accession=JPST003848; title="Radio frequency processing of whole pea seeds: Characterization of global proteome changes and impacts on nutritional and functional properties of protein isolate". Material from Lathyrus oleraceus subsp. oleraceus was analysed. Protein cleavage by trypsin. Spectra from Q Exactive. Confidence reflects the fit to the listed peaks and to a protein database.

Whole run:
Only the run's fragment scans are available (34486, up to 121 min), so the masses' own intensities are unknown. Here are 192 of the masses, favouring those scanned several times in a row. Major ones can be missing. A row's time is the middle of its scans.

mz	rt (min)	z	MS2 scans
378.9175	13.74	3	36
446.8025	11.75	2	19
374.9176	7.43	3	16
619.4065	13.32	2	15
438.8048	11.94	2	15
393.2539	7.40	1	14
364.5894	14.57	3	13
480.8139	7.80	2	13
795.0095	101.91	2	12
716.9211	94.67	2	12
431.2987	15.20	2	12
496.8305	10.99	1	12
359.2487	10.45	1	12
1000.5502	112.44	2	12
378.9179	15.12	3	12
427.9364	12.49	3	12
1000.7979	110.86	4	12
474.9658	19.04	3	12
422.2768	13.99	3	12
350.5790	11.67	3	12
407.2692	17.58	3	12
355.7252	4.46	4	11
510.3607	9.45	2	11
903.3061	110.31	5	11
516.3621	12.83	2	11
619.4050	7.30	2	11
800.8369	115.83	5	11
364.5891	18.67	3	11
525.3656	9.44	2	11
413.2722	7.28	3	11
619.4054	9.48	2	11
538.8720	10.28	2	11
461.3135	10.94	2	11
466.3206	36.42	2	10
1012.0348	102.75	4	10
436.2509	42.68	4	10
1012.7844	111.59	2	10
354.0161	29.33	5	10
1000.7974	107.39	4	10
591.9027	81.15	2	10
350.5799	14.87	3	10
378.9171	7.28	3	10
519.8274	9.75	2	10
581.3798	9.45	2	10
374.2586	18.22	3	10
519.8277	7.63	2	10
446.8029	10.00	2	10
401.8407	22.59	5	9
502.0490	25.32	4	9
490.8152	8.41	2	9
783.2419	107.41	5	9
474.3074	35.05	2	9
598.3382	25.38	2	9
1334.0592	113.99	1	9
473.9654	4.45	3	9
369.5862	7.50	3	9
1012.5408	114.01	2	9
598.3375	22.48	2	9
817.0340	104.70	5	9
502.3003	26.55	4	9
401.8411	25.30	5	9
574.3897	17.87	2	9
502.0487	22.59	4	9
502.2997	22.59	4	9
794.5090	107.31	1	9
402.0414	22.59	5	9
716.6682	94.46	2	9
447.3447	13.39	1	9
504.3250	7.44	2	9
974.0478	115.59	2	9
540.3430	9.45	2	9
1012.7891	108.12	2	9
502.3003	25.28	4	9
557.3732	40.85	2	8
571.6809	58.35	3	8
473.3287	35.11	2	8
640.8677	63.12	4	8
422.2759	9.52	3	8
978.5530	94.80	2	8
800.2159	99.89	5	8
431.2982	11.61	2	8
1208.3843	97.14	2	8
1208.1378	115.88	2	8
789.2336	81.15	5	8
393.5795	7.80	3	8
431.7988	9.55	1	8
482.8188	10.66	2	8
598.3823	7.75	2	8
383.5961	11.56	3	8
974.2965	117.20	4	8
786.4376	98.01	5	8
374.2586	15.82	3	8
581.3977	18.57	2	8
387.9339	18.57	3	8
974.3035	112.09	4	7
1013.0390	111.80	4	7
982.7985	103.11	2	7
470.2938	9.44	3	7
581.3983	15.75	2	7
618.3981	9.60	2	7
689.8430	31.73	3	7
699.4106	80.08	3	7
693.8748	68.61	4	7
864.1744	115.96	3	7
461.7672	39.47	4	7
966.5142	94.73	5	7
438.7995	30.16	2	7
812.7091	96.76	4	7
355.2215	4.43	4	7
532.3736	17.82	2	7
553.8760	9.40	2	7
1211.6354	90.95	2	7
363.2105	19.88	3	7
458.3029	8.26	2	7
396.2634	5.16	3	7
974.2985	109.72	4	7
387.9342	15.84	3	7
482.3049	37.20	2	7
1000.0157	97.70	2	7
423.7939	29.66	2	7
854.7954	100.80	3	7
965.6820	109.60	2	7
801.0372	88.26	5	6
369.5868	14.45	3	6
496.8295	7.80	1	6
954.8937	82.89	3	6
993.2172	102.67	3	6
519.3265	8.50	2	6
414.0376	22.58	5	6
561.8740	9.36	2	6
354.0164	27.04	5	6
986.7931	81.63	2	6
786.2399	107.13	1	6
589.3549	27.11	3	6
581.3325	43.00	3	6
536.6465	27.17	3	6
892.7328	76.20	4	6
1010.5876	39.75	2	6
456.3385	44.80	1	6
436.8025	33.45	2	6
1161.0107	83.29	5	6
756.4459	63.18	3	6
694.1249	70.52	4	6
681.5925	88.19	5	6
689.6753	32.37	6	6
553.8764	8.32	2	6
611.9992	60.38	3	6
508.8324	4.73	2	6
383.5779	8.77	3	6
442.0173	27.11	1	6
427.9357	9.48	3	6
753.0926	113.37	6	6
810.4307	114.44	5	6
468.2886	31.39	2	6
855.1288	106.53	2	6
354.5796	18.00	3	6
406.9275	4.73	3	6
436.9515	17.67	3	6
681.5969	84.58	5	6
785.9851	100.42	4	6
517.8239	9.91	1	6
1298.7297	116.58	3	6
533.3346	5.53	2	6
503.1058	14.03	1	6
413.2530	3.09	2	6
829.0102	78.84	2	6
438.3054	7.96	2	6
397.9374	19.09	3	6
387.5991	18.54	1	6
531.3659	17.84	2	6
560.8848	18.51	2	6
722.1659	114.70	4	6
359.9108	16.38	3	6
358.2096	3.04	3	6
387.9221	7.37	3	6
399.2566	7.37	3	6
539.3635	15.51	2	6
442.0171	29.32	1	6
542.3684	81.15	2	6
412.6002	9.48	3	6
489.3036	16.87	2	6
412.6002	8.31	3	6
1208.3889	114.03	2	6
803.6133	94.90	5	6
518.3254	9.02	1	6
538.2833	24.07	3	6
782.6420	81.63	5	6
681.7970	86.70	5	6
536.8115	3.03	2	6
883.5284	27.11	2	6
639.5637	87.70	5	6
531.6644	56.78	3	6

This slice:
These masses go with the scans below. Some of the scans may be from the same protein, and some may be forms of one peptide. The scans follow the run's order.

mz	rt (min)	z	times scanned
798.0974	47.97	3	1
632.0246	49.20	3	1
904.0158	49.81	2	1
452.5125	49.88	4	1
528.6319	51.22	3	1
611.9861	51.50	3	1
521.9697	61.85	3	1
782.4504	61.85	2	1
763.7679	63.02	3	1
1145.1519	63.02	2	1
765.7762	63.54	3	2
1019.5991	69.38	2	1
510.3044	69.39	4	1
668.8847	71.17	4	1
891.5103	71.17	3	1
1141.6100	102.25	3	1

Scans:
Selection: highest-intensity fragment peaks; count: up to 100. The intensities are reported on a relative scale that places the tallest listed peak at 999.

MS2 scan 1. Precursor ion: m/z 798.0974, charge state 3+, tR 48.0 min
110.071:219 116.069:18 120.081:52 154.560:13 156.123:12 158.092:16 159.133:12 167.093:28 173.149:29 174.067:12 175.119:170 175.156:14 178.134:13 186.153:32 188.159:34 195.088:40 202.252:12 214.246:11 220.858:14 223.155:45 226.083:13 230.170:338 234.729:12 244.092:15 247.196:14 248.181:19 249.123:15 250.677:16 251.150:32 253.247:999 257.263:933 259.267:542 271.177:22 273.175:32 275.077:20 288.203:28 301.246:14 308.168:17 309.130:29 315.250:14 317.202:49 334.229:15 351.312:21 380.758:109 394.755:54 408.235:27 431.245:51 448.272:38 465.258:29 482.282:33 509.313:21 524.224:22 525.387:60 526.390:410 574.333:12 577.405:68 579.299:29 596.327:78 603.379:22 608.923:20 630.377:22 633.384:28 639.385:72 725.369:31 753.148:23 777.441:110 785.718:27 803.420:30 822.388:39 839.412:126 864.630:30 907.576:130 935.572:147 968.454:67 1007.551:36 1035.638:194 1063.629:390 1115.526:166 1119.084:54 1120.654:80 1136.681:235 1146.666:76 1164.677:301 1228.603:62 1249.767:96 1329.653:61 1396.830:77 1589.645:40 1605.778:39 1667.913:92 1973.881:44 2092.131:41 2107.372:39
Fragment annotation: 175.12: y1 +R; 288.20: y2 +I; 482.28: y4 +GH; 596.33: y5 +N; 725.37: y6 +E; 839.41: y7 +N; 968.45: y8 +E; 1115.53: y9 +F; 1228.60: y10 +L; 1329.65: y11 +T; 317.20: b1 +(+229.16)-S; 431.25: b2 +N; 394.76: b3²⁺ +K(+229.16); 935.57: b4 +F; 1063.63: b5 +Q; 1164.68: b6 +T; 639.39: b7²⁺ +L; 777.44: b9²⁺ +FE; 1667.91: b10 +N; 158.09: y1-NH3; 271.18: y2-NH3; 408.24: y3-NH3; 465.26: y4-NH3; 579.30: y5-NH3; 822.39: y7-NH3; 1146.67: b6-H2O; 574.33: b6-NH3²⁺; 630.38: b7-H2O²⁺; 907.58: a4; 1035.64: a5; 1136.68: a6; 309.13: internal NGH; 110.07: H immonium; 120.08: F immonium; 230.17: tag ion
Assignment: (+229.16)-SNK(+229.16)FQTLFENENGHIR
Posterior probability: 99%
From: Vicilin (P13918)

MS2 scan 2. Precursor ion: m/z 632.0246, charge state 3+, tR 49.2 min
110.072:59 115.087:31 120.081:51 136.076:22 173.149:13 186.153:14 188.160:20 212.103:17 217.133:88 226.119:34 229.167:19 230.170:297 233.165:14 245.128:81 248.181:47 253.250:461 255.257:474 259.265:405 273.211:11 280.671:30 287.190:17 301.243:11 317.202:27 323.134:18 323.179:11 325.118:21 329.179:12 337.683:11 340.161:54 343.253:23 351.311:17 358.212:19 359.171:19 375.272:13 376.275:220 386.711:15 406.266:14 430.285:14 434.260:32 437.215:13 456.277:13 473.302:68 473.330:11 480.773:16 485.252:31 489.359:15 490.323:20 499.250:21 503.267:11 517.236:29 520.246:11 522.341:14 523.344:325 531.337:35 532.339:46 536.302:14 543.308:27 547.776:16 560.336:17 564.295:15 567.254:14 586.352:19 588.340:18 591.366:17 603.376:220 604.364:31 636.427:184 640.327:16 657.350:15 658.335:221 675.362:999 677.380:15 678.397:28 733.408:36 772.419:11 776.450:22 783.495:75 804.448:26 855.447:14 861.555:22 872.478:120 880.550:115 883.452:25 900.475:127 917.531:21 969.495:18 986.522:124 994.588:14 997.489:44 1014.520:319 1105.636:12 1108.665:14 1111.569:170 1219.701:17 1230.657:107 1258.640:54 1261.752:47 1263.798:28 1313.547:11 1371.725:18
Fragment annotation: 376.28: y1 +K(+229.16); 523.34: y2 +F; 636.43: y3 +I; 783.50: y4 +F; 880.55: y5 +P; 994.59: y6 +N; 1219.70: y8 +PQ; 317.20: b1 +(+229.16)-S; 473.30: b2 +R; 560.34: b3 +S; 280.67: b3²⁺; 675.36: b4 +D; 772.42: b5 +P; 386.71: b5²⁺; 900.48: b6 +Q; 1014.52: b7 +N; 1111.57: b8 +P; 1258.64: b9 +F; 1371.73: b10 +I; 456.28: b2-NH3; 543.31: b3-NH3; 657.35: b4-H2O; 658.34: b4-NH3; 329.18: b4-H2O²⁺; 883.45: b6-NH3; 997.49: b7-NH3; 499.25: b7-NH3²⁺; 547.78: b8-NH3²⁺; 532.34: a3; 872.48: a6; 986.52: a7; 212.10: internal NP; 217.13: internal PF-CO; 226.12: internal PQ; 245.13: internal PF; 340.16: internal PQN; 358.21: internal PFI; 359.17: internal NPF; 437.22: internal PQNP; 120.08: F immonium; 230.17: tag ion
Assignment: (+229.16)-SRSDPQNPFIFK(+229.16)
Posterior probability: 99%
From: Vicilin (P13918)

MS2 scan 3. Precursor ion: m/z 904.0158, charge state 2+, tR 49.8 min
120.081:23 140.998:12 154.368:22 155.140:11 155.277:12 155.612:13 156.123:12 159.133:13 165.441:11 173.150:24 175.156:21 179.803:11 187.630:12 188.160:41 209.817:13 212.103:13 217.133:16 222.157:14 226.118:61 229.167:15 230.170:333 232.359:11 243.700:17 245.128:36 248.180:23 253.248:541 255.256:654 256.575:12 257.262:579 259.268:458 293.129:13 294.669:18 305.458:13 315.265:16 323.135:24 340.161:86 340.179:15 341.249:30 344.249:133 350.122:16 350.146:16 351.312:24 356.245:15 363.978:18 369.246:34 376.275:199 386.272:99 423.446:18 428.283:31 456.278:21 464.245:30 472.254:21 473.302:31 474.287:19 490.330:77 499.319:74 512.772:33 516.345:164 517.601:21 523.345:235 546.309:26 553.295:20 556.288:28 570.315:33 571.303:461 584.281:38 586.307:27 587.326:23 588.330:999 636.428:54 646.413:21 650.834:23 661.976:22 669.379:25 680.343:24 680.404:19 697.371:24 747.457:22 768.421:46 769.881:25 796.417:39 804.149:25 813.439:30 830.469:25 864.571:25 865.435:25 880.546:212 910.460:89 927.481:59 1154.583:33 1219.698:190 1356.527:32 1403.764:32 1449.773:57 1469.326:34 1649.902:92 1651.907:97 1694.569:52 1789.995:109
Compared with scan 2, the neutral mass is about 87.03 Da lighter. Recurring here: that scan's y1, y2, y3, y5 and y8. Moved by the same mass: that scan's b2 to 386.27 (b1 here), b3 to 473.30 (b2 here), b4 to 588.33 (b3 here), b6 to 813.44 (b5 here), b7 to 927.48 (b6 here).
Fragment annotation: 376.28: y1 +K(+229.16); 523.35: y2 +F; 636.43: y3 +I; 880.55: y5 +PF; 1219.70: y8 +PQN; 386.27: b1 +(+229.16)-R; 473.30: b2 +S; 588.33: b3 +D; 813.44: b5 +PQ; 927.48: b6 +N; 464.25: b6²⁺; 512.77: b7²⁺ +P; 586.31: b8²⁺ +F; 1403.76: y10-H2O; 456.28: b2-NH3; 570.32: b3-H2O; 571.30: b3-NH3; 796.42: b5-NH3; 910.46: b6-NH3; 1154.58: b8-NH3; 340.16: internal PQN; 472.25: internal NPFI; 584.28: internal PQNPF; 697.37: internal PQNPFI; 120.08: F immonium; 230.17: tag ion
Assignment: (+229.16)-RSDPQNPFIFK(+229.16)
Posterior probability: 99%
From: Vicilin (P13918)

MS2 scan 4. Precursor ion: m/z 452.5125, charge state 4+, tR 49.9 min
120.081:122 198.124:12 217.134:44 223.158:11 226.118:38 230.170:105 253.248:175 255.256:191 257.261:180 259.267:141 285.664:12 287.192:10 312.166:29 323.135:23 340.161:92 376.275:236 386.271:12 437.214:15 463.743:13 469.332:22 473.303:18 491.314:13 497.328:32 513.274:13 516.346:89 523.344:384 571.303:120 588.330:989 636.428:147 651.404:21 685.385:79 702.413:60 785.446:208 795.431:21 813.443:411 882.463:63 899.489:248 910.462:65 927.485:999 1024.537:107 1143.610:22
Same neutral mass as scan 3, at another charge and at about the same time. The peaks in common include that scan's b1, b2, b3, b5, b6, y1, y2 and y3.
Fragment annotation: 376.28: y1 +K(+229.16); 523.34: y2 +F; 636.43: y3 +I; 386.27: b1 +(+229.16)-R; 473.30: b2 +S; 588.33: b3 +D; 685.39: b4 +P; 813.44: b5 +Q; 927.49: b6 +N; 1024.54: b7 +P; 571.30: b3-NH3; 285.66: b3-H2O²⁺; 795.43: b5-H2O; 910.46: b6-NH3; 785.45: a5; 899.49: a6; 198.12: internal PQ-CO; 226.12: internal PQ; 340.16: internal PQN; 437.21: internal PQNP; 120.08: F immonium; 230.17: tag ion
Assignment: (+229.16)-RSDPQNPFIFK(+229.16)
Posterior probability: 99%
From: Vicilin (P13918)

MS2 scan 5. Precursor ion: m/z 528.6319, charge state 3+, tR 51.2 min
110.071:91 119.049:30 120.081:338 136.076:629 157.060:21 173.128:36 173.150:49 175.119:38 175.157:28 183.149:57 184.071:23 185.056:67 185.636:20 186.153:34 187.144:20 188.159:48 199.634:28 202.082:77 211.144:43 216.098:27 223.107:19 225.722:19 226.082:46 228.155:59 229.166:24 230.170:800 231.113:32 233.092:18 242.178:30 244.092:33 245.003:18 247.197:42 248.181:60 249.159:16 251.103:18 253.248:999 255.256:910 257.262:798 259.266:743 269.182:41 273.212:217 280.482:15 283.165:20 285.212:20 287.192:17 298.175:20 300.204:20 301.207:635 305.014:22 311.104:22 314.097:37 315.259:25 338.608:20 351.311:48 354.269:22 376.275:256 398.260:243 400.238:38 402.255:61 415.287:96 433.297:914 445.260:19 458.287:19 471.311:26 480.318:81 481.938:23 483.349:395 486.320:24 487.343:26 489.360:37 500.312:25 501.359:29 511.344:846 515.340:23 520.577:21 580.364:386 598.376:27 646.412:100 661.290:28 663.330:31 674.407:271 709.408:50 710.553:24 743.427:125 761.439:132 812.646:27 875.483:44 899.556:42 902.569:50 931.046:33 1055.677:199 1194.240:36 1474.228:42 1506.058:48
Fragment annotation: 376.28: y1 +K(+229.16); 433.30: y2 +G; 580.36: y3 +F; 709.41: y4 +E; 301.21: b1 +(+229.16)-A; 398.26: b2 +P; 511.34: b3 +I; 674.41: b4 +Y; 761.44: b5 +S; 875.48: b6 +N; 415.29: y2-H2O; 743.43: b5-H2O; 273.21: a1; 483.35: a3; 646.41: a4; 183.15: internal PI-CO; 184.07: internal SN-H2O; 202.08: internal SN; 211.14: internal PI; 216.10: internal NE-CO; 223.11: internal YS-CO; 226.08: internal NE-H2O; 233.09: internal YS-H2O; 244.09: internal NE; 251.10: internal YS; 120.08: F immonium; 136.08: Y immonium; 230.17: tag ion
Assignment: (+229.16)-APIYSNEFGK(+229.16)
Posterior probability: 99%
From: a variant or close relative of Vicilin (P13918)

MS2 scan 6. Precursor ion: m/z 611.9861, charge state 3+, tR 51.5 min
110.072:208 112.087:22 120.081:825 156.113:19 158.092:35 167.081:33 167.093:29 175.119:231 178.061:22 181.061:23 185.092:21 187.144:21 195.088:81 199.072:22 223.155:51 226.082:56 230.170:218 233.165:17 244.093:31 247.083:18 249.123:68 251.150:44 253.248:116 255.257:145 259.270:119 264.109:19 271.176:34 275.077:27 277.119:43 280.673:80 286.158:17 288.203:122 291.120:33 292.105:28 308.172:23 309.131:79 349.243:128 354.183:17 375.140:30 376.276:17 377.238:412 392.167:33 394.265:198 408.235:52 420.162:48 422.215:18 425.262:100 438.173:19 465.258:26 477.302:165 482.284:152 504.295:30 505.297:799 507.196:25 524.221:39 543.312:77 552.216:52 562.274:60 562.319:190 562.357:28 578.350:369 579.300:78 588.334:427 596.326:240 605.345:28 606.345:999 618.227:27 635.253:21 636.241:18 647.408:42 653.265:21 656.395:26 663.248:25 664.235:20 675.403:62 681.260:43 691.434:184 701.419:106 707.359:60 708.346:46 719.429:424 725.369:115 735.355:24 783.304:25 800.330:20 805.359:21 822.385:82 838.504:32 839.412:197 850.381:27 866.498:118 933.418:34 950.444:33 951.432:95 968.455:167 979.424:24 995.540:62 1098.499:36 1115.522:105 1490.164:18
Against scan 1, the neutral mass is about 558.33 Da lighter. Recurring here: scan 1's y1, y2, y4, y5, y6, y7, y8 and y9. Shifted by that mass: scan 1's b4 to 377.24 (b1 here), b5 to 505.30 (b2 here), b6 to 606.35 (b3 here).
Fragment annotation: 175.12: y1 +R; 288.20: y2 +I; 425.26: y3 +H; 482.28: y4 +G; 596.33: y5 +N; 725.37: y6 +E; 839.41: y7 +N; 968.46: y8 +E; 1115.52: y9 +F; 377.24: b1 +(+229.16)-F; 505.30: b2 +Q; 606.35: b3 +T; 719.43: b4 +L; 866.50: b5 +F; 995.54: b6 +E; 158.09: y1-NH3; 271.18: y2-NH3; 408.24: y3-NH3; 465.26: y4-NH3; 579.30: y5-NH3; 707.36: y6-H2O; 708.35: y6-NH3; 354.18: y6-H2O²⁺; 822.39: y7-NH3; 950.44: y8-H2O; 951.43: y8-NH3; 1098.50: y9-NH3; 588.33: b3-H2O; 701.42: b4-H2O; 349.24: a1; 477.30: a2; 578.35: a3; 691.43: a4; 838.50: a5; 167.09: internal GH-CO; 195.09: internal GH; 223.16: internal HI-CO; 226.08: internal EN-H2O; 244.09: internal EN; 249.12: internal FE-CO; 251.15: internal HI; 277.12: internal FE; 308.17: internal GHI; 309.13: internal NGH; 422.22: internal NGHI; 438.17: internal ENGH; 110.07: H immonium; 112.09: R-NH3 immonium; 120.08: F immonium; 230.17: tag ion
Assignment: (+229.16)-FQTLFENENGHIR
Posterior probability: 99%
From: Vicilin (P13918)

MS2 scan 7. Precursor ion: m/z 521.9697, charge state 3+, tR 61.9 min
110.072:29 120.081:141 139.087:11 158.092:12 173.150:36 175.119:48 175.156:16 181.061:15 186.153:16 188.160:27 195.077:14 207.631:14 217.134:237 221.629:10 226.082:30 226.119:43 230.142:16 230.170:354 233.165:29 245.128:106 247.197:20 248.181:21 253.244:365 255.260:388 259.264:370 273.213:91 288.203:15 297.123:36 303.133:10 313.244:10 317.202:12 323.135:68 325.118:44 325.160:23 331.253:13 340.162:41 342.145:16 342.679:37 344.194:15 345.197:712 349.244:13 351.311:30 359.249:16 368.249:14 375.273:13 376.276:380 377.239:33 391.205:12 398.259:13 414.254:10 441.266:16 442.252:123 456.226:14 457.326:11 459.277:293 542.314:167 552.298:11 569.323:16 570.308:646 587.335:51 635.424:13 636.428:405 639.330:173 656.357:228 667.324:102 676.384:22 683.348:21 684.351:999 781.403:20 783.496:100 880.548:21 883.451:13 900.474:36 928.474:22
Against scan 3, the neutral mass is about 243.13 Da lighter. Recurring here: scan 3's y1, y3 and y5. Moved by the same mass: that scan's b3 to 345.20 (b1 here), b5 to 570.31 (b3 here), b6 to 684.35 (b4 here).
Fragment annotation: 376.28: y1 +K(+229.16); 636.43: y3 +IF; 783.50: y4 +F; 880.55: y5 +P; 345.20: b1 +(+229.16)-D; 442.25: b2 +P; 570.31: b3 +Q; 684.35: b4 +N; 781.40: b5 +P; 928.47: b6 +F; 359.25: y1-NH3; 552.30: b3-H2O; 667.32: b4-NH3; 317.20: a1; 414.25: a2; 542.31: a3; 656.36: a4; 900.47: a6; 217.13: internal PF-CO; 226.12: internal PQ; 245.13: internal PF; 340.16: internal PQN; 120.08: F immonium; 230.17: tag ion
Assignment: (+229.16)-DPQNPFIFK(+229.16)
Posterior probability: 99%
From: Vicilin (P13918)

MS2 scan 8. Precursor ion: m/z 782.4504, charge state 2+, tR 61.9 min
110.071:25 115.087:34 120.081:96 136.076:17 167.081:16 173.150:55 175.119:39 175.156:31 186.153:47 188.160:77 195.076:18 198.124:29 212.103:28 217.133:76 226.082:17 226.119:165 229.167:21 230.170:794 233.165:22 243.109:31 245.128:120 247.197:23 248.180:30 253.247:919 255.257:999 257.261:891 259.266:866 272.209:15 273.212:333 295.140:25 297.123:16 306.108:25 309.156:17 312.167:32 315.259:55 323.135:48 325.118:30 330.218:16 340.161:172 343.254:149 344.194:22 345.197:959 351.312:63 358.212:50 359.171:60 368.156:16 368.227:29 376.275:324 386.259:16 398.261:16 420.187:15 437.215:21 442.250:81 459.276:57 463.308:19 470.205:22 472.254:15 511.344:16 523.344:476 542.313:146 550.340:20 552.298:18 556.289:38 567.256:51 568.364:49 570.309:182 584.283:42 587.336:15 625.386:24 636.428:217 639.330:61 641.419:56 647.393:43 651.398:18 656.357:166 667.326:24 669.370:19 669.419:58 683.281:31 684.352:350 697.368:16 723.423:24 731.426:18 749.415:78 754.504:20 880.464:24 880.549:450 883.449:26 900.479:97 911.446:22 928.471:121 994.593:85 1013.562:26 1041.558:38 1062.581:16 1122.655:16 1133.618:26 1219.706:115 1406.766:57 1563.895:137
The same neutral mass as scan 7, in a different charge state and at about the same time. The peaks in common include scan 7's b1, b2, b3, b4, b6, y1, y3 and y5.
Fragment annotation: 376.28: y1 +K(+229.16); 523.34: y2 +F; 636.43: y3 +I; 880.55: y5 +PF; 994.59: y6 +N; 1122.66: y7 +Q; 1219.71: y8 +P; 345.20: b1 +(+229.16)-D; 442.25: b2 +P; 570.31: b3 +Q; 684.35: b4 +N; 928.47: b6 +PF; 1041.56: b7 +I; 552.30: b3-H2O; 667.33: b4-NH3; 911.45: b6-NH3; 542.31: a3; 656.36: a4; 900.48: a6; 1013.56: a7; 1563.90: prec; 340.16: internal PQN; 358.21: internal PFI; 359.17: internal NPF; 437.22: internal PQNP; 472.25: internal NPFI; 584.28: internal PQNPF; 697.37: internal PQNPFI; 120.08: F immonium; 230.17: tag ion
Assignment: (+229.16)-DPQNPFIFK(+229.16)
Posterior probability: 99%
From: Vicilin (P13918)

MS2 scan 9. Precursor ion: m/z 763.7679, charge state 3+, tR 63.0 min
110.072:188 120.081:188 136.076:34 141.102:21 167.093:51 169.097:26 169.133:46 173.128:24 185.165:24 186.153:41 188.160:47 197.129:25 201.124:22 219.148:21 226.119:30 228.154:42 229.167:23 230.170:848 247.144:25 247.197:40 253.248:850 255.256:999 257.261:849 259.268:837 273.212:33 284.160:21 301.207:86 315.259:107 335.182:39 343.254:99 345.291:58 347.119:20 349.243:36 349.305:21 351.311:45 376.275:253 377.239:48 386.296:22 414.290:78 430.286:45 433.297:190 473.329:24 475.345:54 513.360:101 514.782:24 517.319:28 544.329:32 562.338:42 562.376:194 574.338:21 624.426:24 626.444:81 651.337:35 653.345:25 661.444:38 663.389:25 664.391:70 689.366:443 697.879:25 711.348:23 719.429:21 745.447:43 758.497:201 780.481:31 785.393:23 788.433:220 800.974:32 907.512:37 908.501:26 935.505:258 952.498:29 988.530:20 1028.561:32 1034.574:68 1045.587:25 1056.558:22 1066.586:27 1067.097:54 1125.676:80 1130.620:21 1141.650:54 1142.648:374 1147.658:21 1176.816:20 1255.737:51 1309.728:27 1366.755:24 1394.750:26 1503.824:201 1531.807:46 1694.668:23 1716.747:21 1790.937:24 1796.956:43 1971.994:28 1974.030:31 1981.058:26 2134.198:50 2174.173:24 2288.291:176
Fragment annotation: none
Assignment: no confident match

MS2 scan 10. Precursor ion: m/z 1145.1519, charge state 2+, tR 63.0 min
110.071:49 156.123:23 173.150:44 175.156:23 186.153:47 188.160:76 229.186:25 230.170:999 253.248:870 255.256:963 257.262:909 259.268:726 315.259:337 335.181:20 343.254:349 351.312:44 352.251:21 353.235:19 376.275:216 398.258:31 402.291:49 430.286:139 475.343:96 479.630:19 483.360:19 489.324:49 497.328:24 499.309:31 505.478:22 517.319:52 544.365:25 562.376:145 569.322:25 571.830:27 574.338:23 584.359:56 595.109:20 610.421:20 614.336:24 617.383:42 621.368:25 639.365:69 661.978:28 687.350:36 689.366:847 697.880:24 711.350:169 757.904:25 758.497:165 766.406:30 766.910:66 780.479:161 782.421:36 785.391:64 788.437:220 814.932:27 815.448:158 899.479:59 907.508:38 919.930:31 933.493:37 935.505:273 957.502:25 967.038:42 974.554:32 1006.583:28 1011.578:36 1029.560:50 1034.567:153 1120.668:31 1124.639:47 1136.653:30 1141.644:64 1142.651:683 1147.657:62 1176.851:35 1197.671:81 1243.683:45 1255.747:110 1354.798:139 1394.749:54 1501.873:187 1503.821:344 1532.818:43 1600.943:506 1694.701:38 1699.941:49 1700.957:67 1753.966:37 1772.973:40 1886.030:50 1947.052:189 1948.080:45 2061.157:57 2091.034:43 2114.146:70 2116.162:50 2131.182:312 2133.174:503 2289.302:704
Fragment annotation: none
Assignment: unassigned

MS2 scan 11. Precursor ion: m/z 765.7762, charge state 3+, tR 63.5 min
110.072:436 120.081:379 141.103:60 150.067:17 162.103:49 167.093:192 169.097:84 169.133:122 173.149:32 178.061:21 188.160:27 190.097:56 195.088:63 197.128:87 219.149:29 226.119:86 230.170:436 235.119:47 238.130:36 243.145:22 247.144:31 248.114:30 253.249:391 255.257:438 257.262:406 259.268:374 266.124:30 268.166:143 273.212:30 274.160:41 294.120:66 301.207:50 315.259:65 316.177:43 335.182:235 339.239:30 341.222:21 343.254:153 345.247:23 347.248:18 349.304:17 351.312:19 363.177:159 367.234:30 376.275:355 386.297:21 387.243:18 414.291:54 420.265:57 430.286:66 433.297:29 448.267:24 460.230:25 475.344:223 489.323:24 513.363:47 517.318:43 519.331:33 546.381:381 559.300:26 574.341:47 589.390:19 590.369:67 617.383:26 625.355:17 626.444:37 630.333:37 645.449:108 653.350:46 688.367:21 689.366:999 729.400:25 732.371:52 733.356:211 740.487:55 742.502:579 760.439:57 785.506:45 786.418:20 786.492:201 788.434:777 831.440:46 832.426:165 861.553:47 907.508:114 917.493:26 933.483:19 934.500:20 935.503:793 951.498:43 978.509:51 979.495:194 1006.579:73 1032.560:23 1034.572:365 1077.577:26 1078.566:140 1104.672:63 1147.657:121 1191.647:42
Fragment annotation: 376.28: y1 +K(+229.16); 475.34: y2 +V; 590.37: y3 +S(+27.99); 786.49: y5 +PV; 343.25: b1 +(+229.16)-L; 430.29: b2 +S; 517.32: b3 +S; 574.34: b4 +G; 689.37: b5 +D; 788.43: b6 +V; 935.50: b7 +F; 1034.57: b8 +V; 1147.66: b9 +I; 917.49: b7-H2O; 315.26: a1; 489.32: a3; 760.44: a6; 907.51: a7; 1006.58: a8; 141.10: internal PA-CO; 167.09: internal GH-CO; 169.10: internal PA; 169.13: internal PV-CO; 195.09: internal GH; 197.13: internal PV; 219.15: internal VF-CO; 226.12: internal PAG; 235.12: internal HP; 247.14: internal VF; 266.12: internal AGH; 363.18: internal PAGH; 460.23: internal PAGHP; 559.30: internal PAGHPV; 110.07: H immonium; 120.08: F immonium; 230.17: tag ion
Assignment: (+229.16)-LSSGDVFVIPAGHPVS(+27.99)VK(+229.16)
Posterior probability: 90%
From: a variant or close relative of Vicilin (P13918)

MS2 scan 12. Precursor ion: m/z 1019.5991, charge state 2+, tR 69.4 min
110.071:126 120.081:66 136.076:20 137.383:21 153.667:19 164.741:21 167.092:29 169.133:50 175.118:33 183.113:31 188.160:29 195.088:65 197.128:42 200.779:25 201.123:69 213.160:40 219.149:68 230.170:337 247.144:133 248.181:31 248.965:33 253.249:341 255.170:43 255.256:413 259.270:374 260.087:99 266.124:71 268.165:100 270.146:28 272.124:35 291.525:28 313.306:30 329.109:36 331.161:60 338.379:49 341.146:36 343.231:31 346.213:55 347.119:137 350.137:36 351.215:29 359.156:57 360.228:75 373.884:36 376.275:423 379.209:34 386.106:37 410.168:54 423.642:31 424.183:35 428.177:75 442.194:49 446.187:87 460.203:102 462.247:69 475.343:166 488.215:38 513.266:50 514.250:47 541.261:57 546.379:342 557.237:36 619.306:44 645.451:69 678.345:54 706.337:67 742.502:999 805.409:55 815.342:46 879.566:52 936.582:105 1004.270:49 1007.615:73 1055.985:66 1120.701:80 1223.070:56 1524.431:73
Fragment annotation: 376.28: y1 +K(+229.16); 475.34: y2 +V; 546.38: y3 +A; 645.45: y4 +V; 742.50: y5 +P; 879.57: y6 +H; 936.58: y7 +G; 1007.62: y8 +A; 1120.70: y9 +L; 201.12: b2 +LS; 460.20: b5 +SGD; 706.34: b7 +VF; 805.41: b8 +V; 183.11: b2-H2O; 270.15: b3-H2O; 442.19: b5-H2O; 541.26: b6-H2O; 678.35: a7; 167.09: internal GH-CO; 169.13: internal PV-CO; 195.09: internal GH; 197.13: internal PV; 213.16: internal VI; 219.15: internal VF-CO; 247.14: internal VF; 260.09: internal SGD; 266.12: internal AGH; 268.17: internal PVA; 272.12: internal GDV; 346.21: internal VFV; 347.12: internal SSGD; 359.16: internal SGDV; 360.23: internal FVI; 379.21: internal LAGH; 110.07: H immonium; 120.08: F immonium; 230.17: tag ion
Assignment: LSSGDVFVILAGHPVAVK(+229.16)
Posterior probability: 99%
From: a variant or close relative of Vicilin (P13918)

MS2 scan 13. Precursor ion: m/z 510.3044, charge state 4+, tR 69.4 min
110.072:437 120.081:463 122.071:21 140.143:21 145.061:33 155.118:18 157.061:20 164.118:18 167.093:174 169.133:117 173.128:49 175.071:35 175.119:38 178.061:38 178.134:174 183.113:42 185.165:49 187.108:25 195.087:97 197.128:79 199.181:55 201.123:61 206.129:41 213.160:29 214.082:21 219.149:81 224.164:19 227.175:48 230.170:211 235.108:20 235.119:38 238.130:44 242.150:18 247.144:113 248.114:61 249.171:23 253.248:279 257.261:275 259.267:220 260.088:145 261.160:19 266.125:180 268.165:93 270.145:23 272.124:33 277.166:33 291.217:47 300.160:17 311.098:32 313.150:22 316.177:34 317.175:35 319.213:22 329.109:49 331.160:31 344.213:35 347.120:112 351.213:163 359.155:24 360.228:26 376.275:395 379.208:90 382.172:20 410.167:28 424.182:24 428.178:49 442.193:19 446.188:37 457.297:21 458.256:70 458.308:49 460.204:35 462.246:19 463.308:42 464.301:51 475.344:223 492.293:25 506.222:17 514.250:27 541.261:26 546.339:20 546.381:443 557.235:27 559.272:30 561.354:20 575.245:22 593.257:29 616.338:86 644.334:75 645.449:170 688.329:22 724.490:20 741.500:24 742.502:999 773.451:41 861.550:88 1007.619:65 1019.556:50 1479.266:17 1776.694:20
Same neutral mass as scan 12, at another charge and at about the same time. Recurring here: that scan's b2, b5, y1, y2, y3, y4, y5 and y8.
Fragment annotation: 376.28: y1 +K(+229.16); 475.34: y2 +V; 546.38: y3 +A; 645.45: y4 +V; 742.50: y5 +P; 1007.62: y8 +AGH; 201.12: b2 +LS; 460.20: b5 +SGD; 559.27: b6 +V; 183.11: b2-H2O; 270.15: b3-H2O; 442.19: b5-H2O; 541.26: b6-H2O; 688.33: b7-H2O; 173.13: a2; 145.06: internal SG; 157.06: internal SS-H2O; 167.09: internal GH-CO; 169.13: internal PV-CO; 175.07: internal SS; 185.17: internal VI-CO; 195.09: internal GH; 197.13: internal PV; 199.18: internal IL-CO; 213.16: internal VI; 219.15: internal VF-CO; 227.18: internal IL; 235.12: internal HP; 242.15: internal LAG; 247.14: internal VF; 260.09: internal SGD; 266.13: internal AGH; 268.17: internal PVA; 272.12: internal GDV; 347.12: internal SSGD; 359.16: internal SGDV; 360.23: internal FVI; 379.21: internal LAGH; 110.07: H immonium; 120.08: F immonium; 230.17: tag ion
Assignment: LSSGDVFVILAGHPVAVK(+229.16)
Posterior probability: 99%
From: a variant or close relative of Vicilin (P13918)

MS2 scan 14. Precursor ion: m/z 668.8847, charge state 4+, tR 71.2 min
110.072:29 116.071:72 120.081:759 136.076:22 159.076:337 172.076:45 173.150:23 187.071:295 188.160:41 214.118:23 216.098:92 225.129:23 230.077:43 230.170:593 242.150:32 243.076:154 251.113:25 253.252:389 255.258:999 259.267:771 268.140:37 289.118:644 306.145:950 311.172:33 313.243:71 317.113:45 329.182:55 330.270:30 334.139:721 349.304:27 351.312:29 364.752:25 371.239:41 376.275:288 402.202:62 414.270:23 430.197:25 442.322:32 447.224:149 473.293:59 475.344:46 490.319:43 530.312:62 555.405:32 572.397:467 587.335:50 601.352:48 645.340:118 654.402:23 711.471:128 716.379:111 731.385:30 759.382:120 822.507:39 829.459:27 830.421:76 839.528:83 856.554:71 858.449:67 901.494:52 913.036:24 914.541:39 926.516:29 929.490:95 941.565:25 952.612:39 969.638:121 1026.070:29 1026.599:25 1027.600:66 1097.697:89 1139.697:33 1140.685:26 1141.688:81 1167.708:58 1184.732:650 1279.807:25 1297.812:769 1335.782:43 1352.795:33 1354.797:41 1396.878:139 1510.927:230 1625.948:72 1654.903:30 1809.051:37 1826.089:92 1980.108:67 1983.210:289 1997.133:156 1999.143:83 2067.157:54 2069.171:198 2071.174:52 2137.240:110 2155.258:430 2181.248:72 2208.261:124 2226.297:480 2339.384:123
Fragment annotation: 376.28: y1 +K(+229.16); 475.34: y2 +V; 572.40: y3 +P; 364.75: y4²⁺ +R; 856.55: y5 +Q; 969.64: y6 +I; 1097.70: y7 +Q; 1184.73: y8 +S; 1297.81: y9 +I; 1396.88: y10 +V; 1510.93: y11 +N; 1625.95: y12 +D; 711.47: y4-NH3; 839.53: y5-NH3; 952.61: y6-NH3; 1167.71: y8-NH3; 1279.81: y9-H2O; 1809.05: y13-NH3; 1980.11: y15-H2O; 1026.07: y16-H2O²⁺; 587.34: b3-NH3; 830.42: b6-NH3; 242.15: internal LAG; 311.17: internal ISQ-H2O; 329.18: internal ISQ; 120.08: F immonium; 230.17: tag ion
Assignment: (+229.16)-NFLAGDK(+72.02)DNVISQIQRPVK(+229.16)
Posterior probability: 75%
From: a variant or close relative of Vicilin (P13918), if the peptide is right

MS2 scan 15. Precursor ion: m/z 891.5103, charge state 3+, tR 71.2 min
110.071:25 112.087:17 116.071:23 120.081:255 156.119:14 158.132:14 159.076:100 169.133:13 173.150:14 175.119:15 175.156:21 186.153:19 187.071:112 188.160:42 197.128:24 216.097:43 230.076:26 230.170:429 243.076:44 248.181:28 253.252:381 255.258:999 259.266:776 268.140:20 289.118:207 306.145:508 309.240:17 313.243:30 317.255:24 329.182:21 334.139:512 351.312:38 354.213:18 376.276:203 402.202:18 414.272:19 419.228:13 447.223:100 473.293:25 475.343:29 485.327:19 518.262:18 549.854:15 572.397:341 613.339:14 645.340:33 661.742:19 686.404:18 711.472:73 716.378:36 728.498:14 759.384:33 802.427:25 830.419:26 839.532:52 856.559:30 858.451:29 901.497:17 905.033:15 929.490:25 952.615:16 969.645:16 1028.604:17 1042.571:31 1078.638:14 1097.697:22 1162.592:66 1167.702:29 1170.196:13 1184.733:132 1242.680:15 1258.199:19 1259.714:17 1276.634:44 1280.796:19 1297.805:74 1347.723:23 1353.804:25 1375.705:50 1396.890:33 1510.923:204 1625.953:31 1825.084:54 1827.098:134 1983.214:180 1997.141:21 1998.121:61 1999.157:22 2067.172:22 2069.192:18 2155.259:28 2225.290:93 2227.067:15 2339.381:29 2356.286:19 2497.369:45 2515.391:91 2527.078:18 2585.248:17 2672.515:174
Fragment annotation: 376.28: y1 +K(+229.16); 475.34: y2 +V; 572.40: y3 +P; 728.50: y4 +R; 856.56: y5 +Q; 969.65: y6 +I; 485.33: y6²⁺; 1097.70: y7 +Q; 1184.73: y8 +S; 1297.81: y9 +I; 1396.89: y10 +V; 1510.92: y11 +N; 1625.95: y12 +D; 1998.12: y15 +GDK(+72.02); 1162.59: b8; 1276.63: b9 +N; 1375.71: b10 +V; 711.47: y4-NH3; 839.53: y5-NH3; 952.62: y6-NH3; 1167.70: y8-NH3; 1280.80: y9-NH3; 905.03: y13-NH3²⁺; 830.42: b6-NH3; 2672.52: prec; 329.18: internal ISQ; 112.09: R-NH3 immonium; 120.08: F immonium; 230.17: tag ion
Assignment: (+229.16)-NFLAGDK(+72.02)DNVISQIQRPVK(+229.16)
Posterior probability: 75%
From: a variant or close relative of Vicilin (P13918), if the peptide is right

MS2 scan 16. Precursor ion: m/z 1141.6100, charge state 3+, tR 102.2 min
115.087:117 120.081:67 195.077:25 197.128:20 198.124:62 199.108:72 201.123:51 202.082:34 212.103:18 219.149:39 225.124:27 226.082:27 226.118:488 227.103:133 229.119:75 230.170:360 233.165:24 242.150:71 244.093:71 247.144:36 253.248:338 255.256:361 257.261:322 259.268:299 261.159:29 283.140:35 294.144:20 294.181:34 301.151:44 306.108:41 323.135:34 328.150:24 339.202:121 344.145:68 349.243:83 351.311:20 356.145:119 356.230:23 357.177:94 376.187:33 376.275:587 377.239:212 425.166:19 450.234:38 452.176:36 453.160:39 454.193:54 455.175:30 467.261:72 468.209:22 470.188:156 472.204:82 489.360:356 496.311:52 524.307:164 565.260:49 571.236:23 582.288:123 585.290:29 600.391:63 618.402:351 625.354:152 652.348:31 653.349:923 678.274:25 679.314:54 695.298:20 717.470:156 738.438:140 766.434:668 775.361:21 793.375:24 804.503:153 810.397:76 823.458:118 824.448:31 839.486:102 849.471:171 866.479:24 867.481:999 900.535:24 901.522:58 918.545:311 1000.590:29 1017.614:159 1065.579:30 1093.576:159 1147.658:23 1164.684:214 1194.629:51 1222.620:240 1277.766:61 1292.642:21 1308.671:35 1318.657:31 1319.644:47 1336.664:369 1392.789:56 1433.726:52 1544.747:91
Fragment annotation: 376.28: y1 +K(+229.16); 489.36: y2 +I; 618.40: y3 +E; 717.47: y4 +V; 804.50: y5 +S; 918.55: y6 +N; 1017.61: y7 +V; 1164.68: y8 +F; 1277.77: y9 +I; 1392.79: y10 +D; 377.24: b1 +(+229.16)-F; 524.31: b2 +F; 653.35: b3 +E; 766.43: b4 +I; 867.48: b5 +T; 1093.58: b7 +PE; 1222.62: b8 +E; 1336.66: b9 +N; 1433.73: b10 +P; 600.39: y3-H2O; 900.54: y6-H2O; 901.52: y6-NH3; 1000.59: y7-NH3; 1147.66: y8-NH3; 866.48: y13-NH3²⁺; 849.47: b5-H2O; 1318.66: b9-H2O; 1319.64: b9-NH3; 1544.75: b11-NH3; 349.24: a1; 496.31: a2; 625.35: a3; 738.44: a4; 839.49: a5; 1065.58: a7; 1194.63: a8; 1308.67: a9; 198.12: internal PQ-CO; 199.11: internal TP; 201.12: internal DL-CO; 202.08: internal NS; 212.10: internal NP; 219.15: internal FV-CO; 226.08: internal EN-H2O; 226.12: internal PQ; 227.10: internal PE; 229.12: internal DL; 233.17: internal IF-CO; 242.15: internal QL; 244.09: internal EN; 247.14: internal FV; 261.16: internal IF; 283.14: internal VNS-H2O; 301.15: internal VNS; 328.15: internal TPE; 339.20: internal PQL; 344.15: internal DLD; 356.15: internal PEE; 357.18: internal LQD; 376.19: internal DIF; 467.26: internal PQLQ; 470.19: internal PEEN; 472.20: internal QDLD; 582.29: internal PQLQD; 695.30: internal PEENPQ; 120.08: F immonium; 230.17: tag ion
Assignment: (+229.16)-FFEITPEENPQLQDLDIFVNSVEIK(+229.16)
Posterior probability: 99%
From: a variant or close relative of Vicilin (P13918)

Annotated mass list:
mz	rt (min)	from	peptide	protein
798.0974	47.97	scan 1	(+229.16)-SNK(+229.16)FQTLFENENGHIR	Vicilin (P13918)
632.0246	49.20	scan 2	(+229.16)-SRSDPQNPFIFK(+229.16)	Vicilin (P13918)
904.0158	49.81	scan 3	(+229.16)-RSDPQNPFIFK(+229.16)	Vicilin (P13918)
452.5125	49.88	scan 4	(+229.16)-RSDPQNPFIFK(+229.16)	Vicilin (P13918)
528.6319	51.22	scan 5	(+229.16)-APIYSNEFGK(+229.16)	a variant or close relative of Vicilin (P13918)
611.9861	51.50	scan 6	(+229.16)-FQTLFENENGHIR	Vicilin (P13918)
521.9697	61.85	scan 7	(+229.16)-DPQNPFIFK(+229.16)	Vicilin (P13918)
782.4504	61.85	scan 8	(+229.16)-DPQNPFIFK(+229.16)	Vicilin (P13918)
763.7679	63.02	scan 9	unknown	-
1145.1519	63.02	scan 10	unknown	-
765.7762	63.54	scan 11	(+229.16)-LSSGDVFVIPAGHPVS(+27.99)VK(+229.16)	a variant or close relative of Vicilin (P13918)
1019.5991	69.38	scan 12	LSSGDVFVILAGHPVAVK(+229.16)	a variant or close relative of Vicilin (P13918)
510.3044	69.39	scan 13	LSSGDVFVILAGHPVAVK(+229.16)	a variant or close relative of Vicilin (P13918)
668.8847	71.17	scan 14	(+229.16)-NFLAGDK(+72.02)DNVISQIQRPVK(+229.16) (uncertain)	a variant or close relative of Vicilin (P13918), if the peptide is right
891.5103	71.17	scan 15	(+229.16)-NFLAGDK(+72.02)DNVISQIQRPVK(+229.16) (uncertain)	a variant or close relative of Vicilin (P13918), if the peptide is right
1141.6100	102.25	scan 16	(+229.16)-FFEITPEENPQLQDLDIFVNSVEIK(+229.16)	a variant or close relative of Vicilin (P13918)

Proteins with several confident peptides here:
- Scans 1, 2, 3, 4, 5, 6, 7, 8, 11, 12, 13 and 16: 9 peptides of Vicilin (P13918) or of its close relatives. Scans 14 and 15 may belong here too.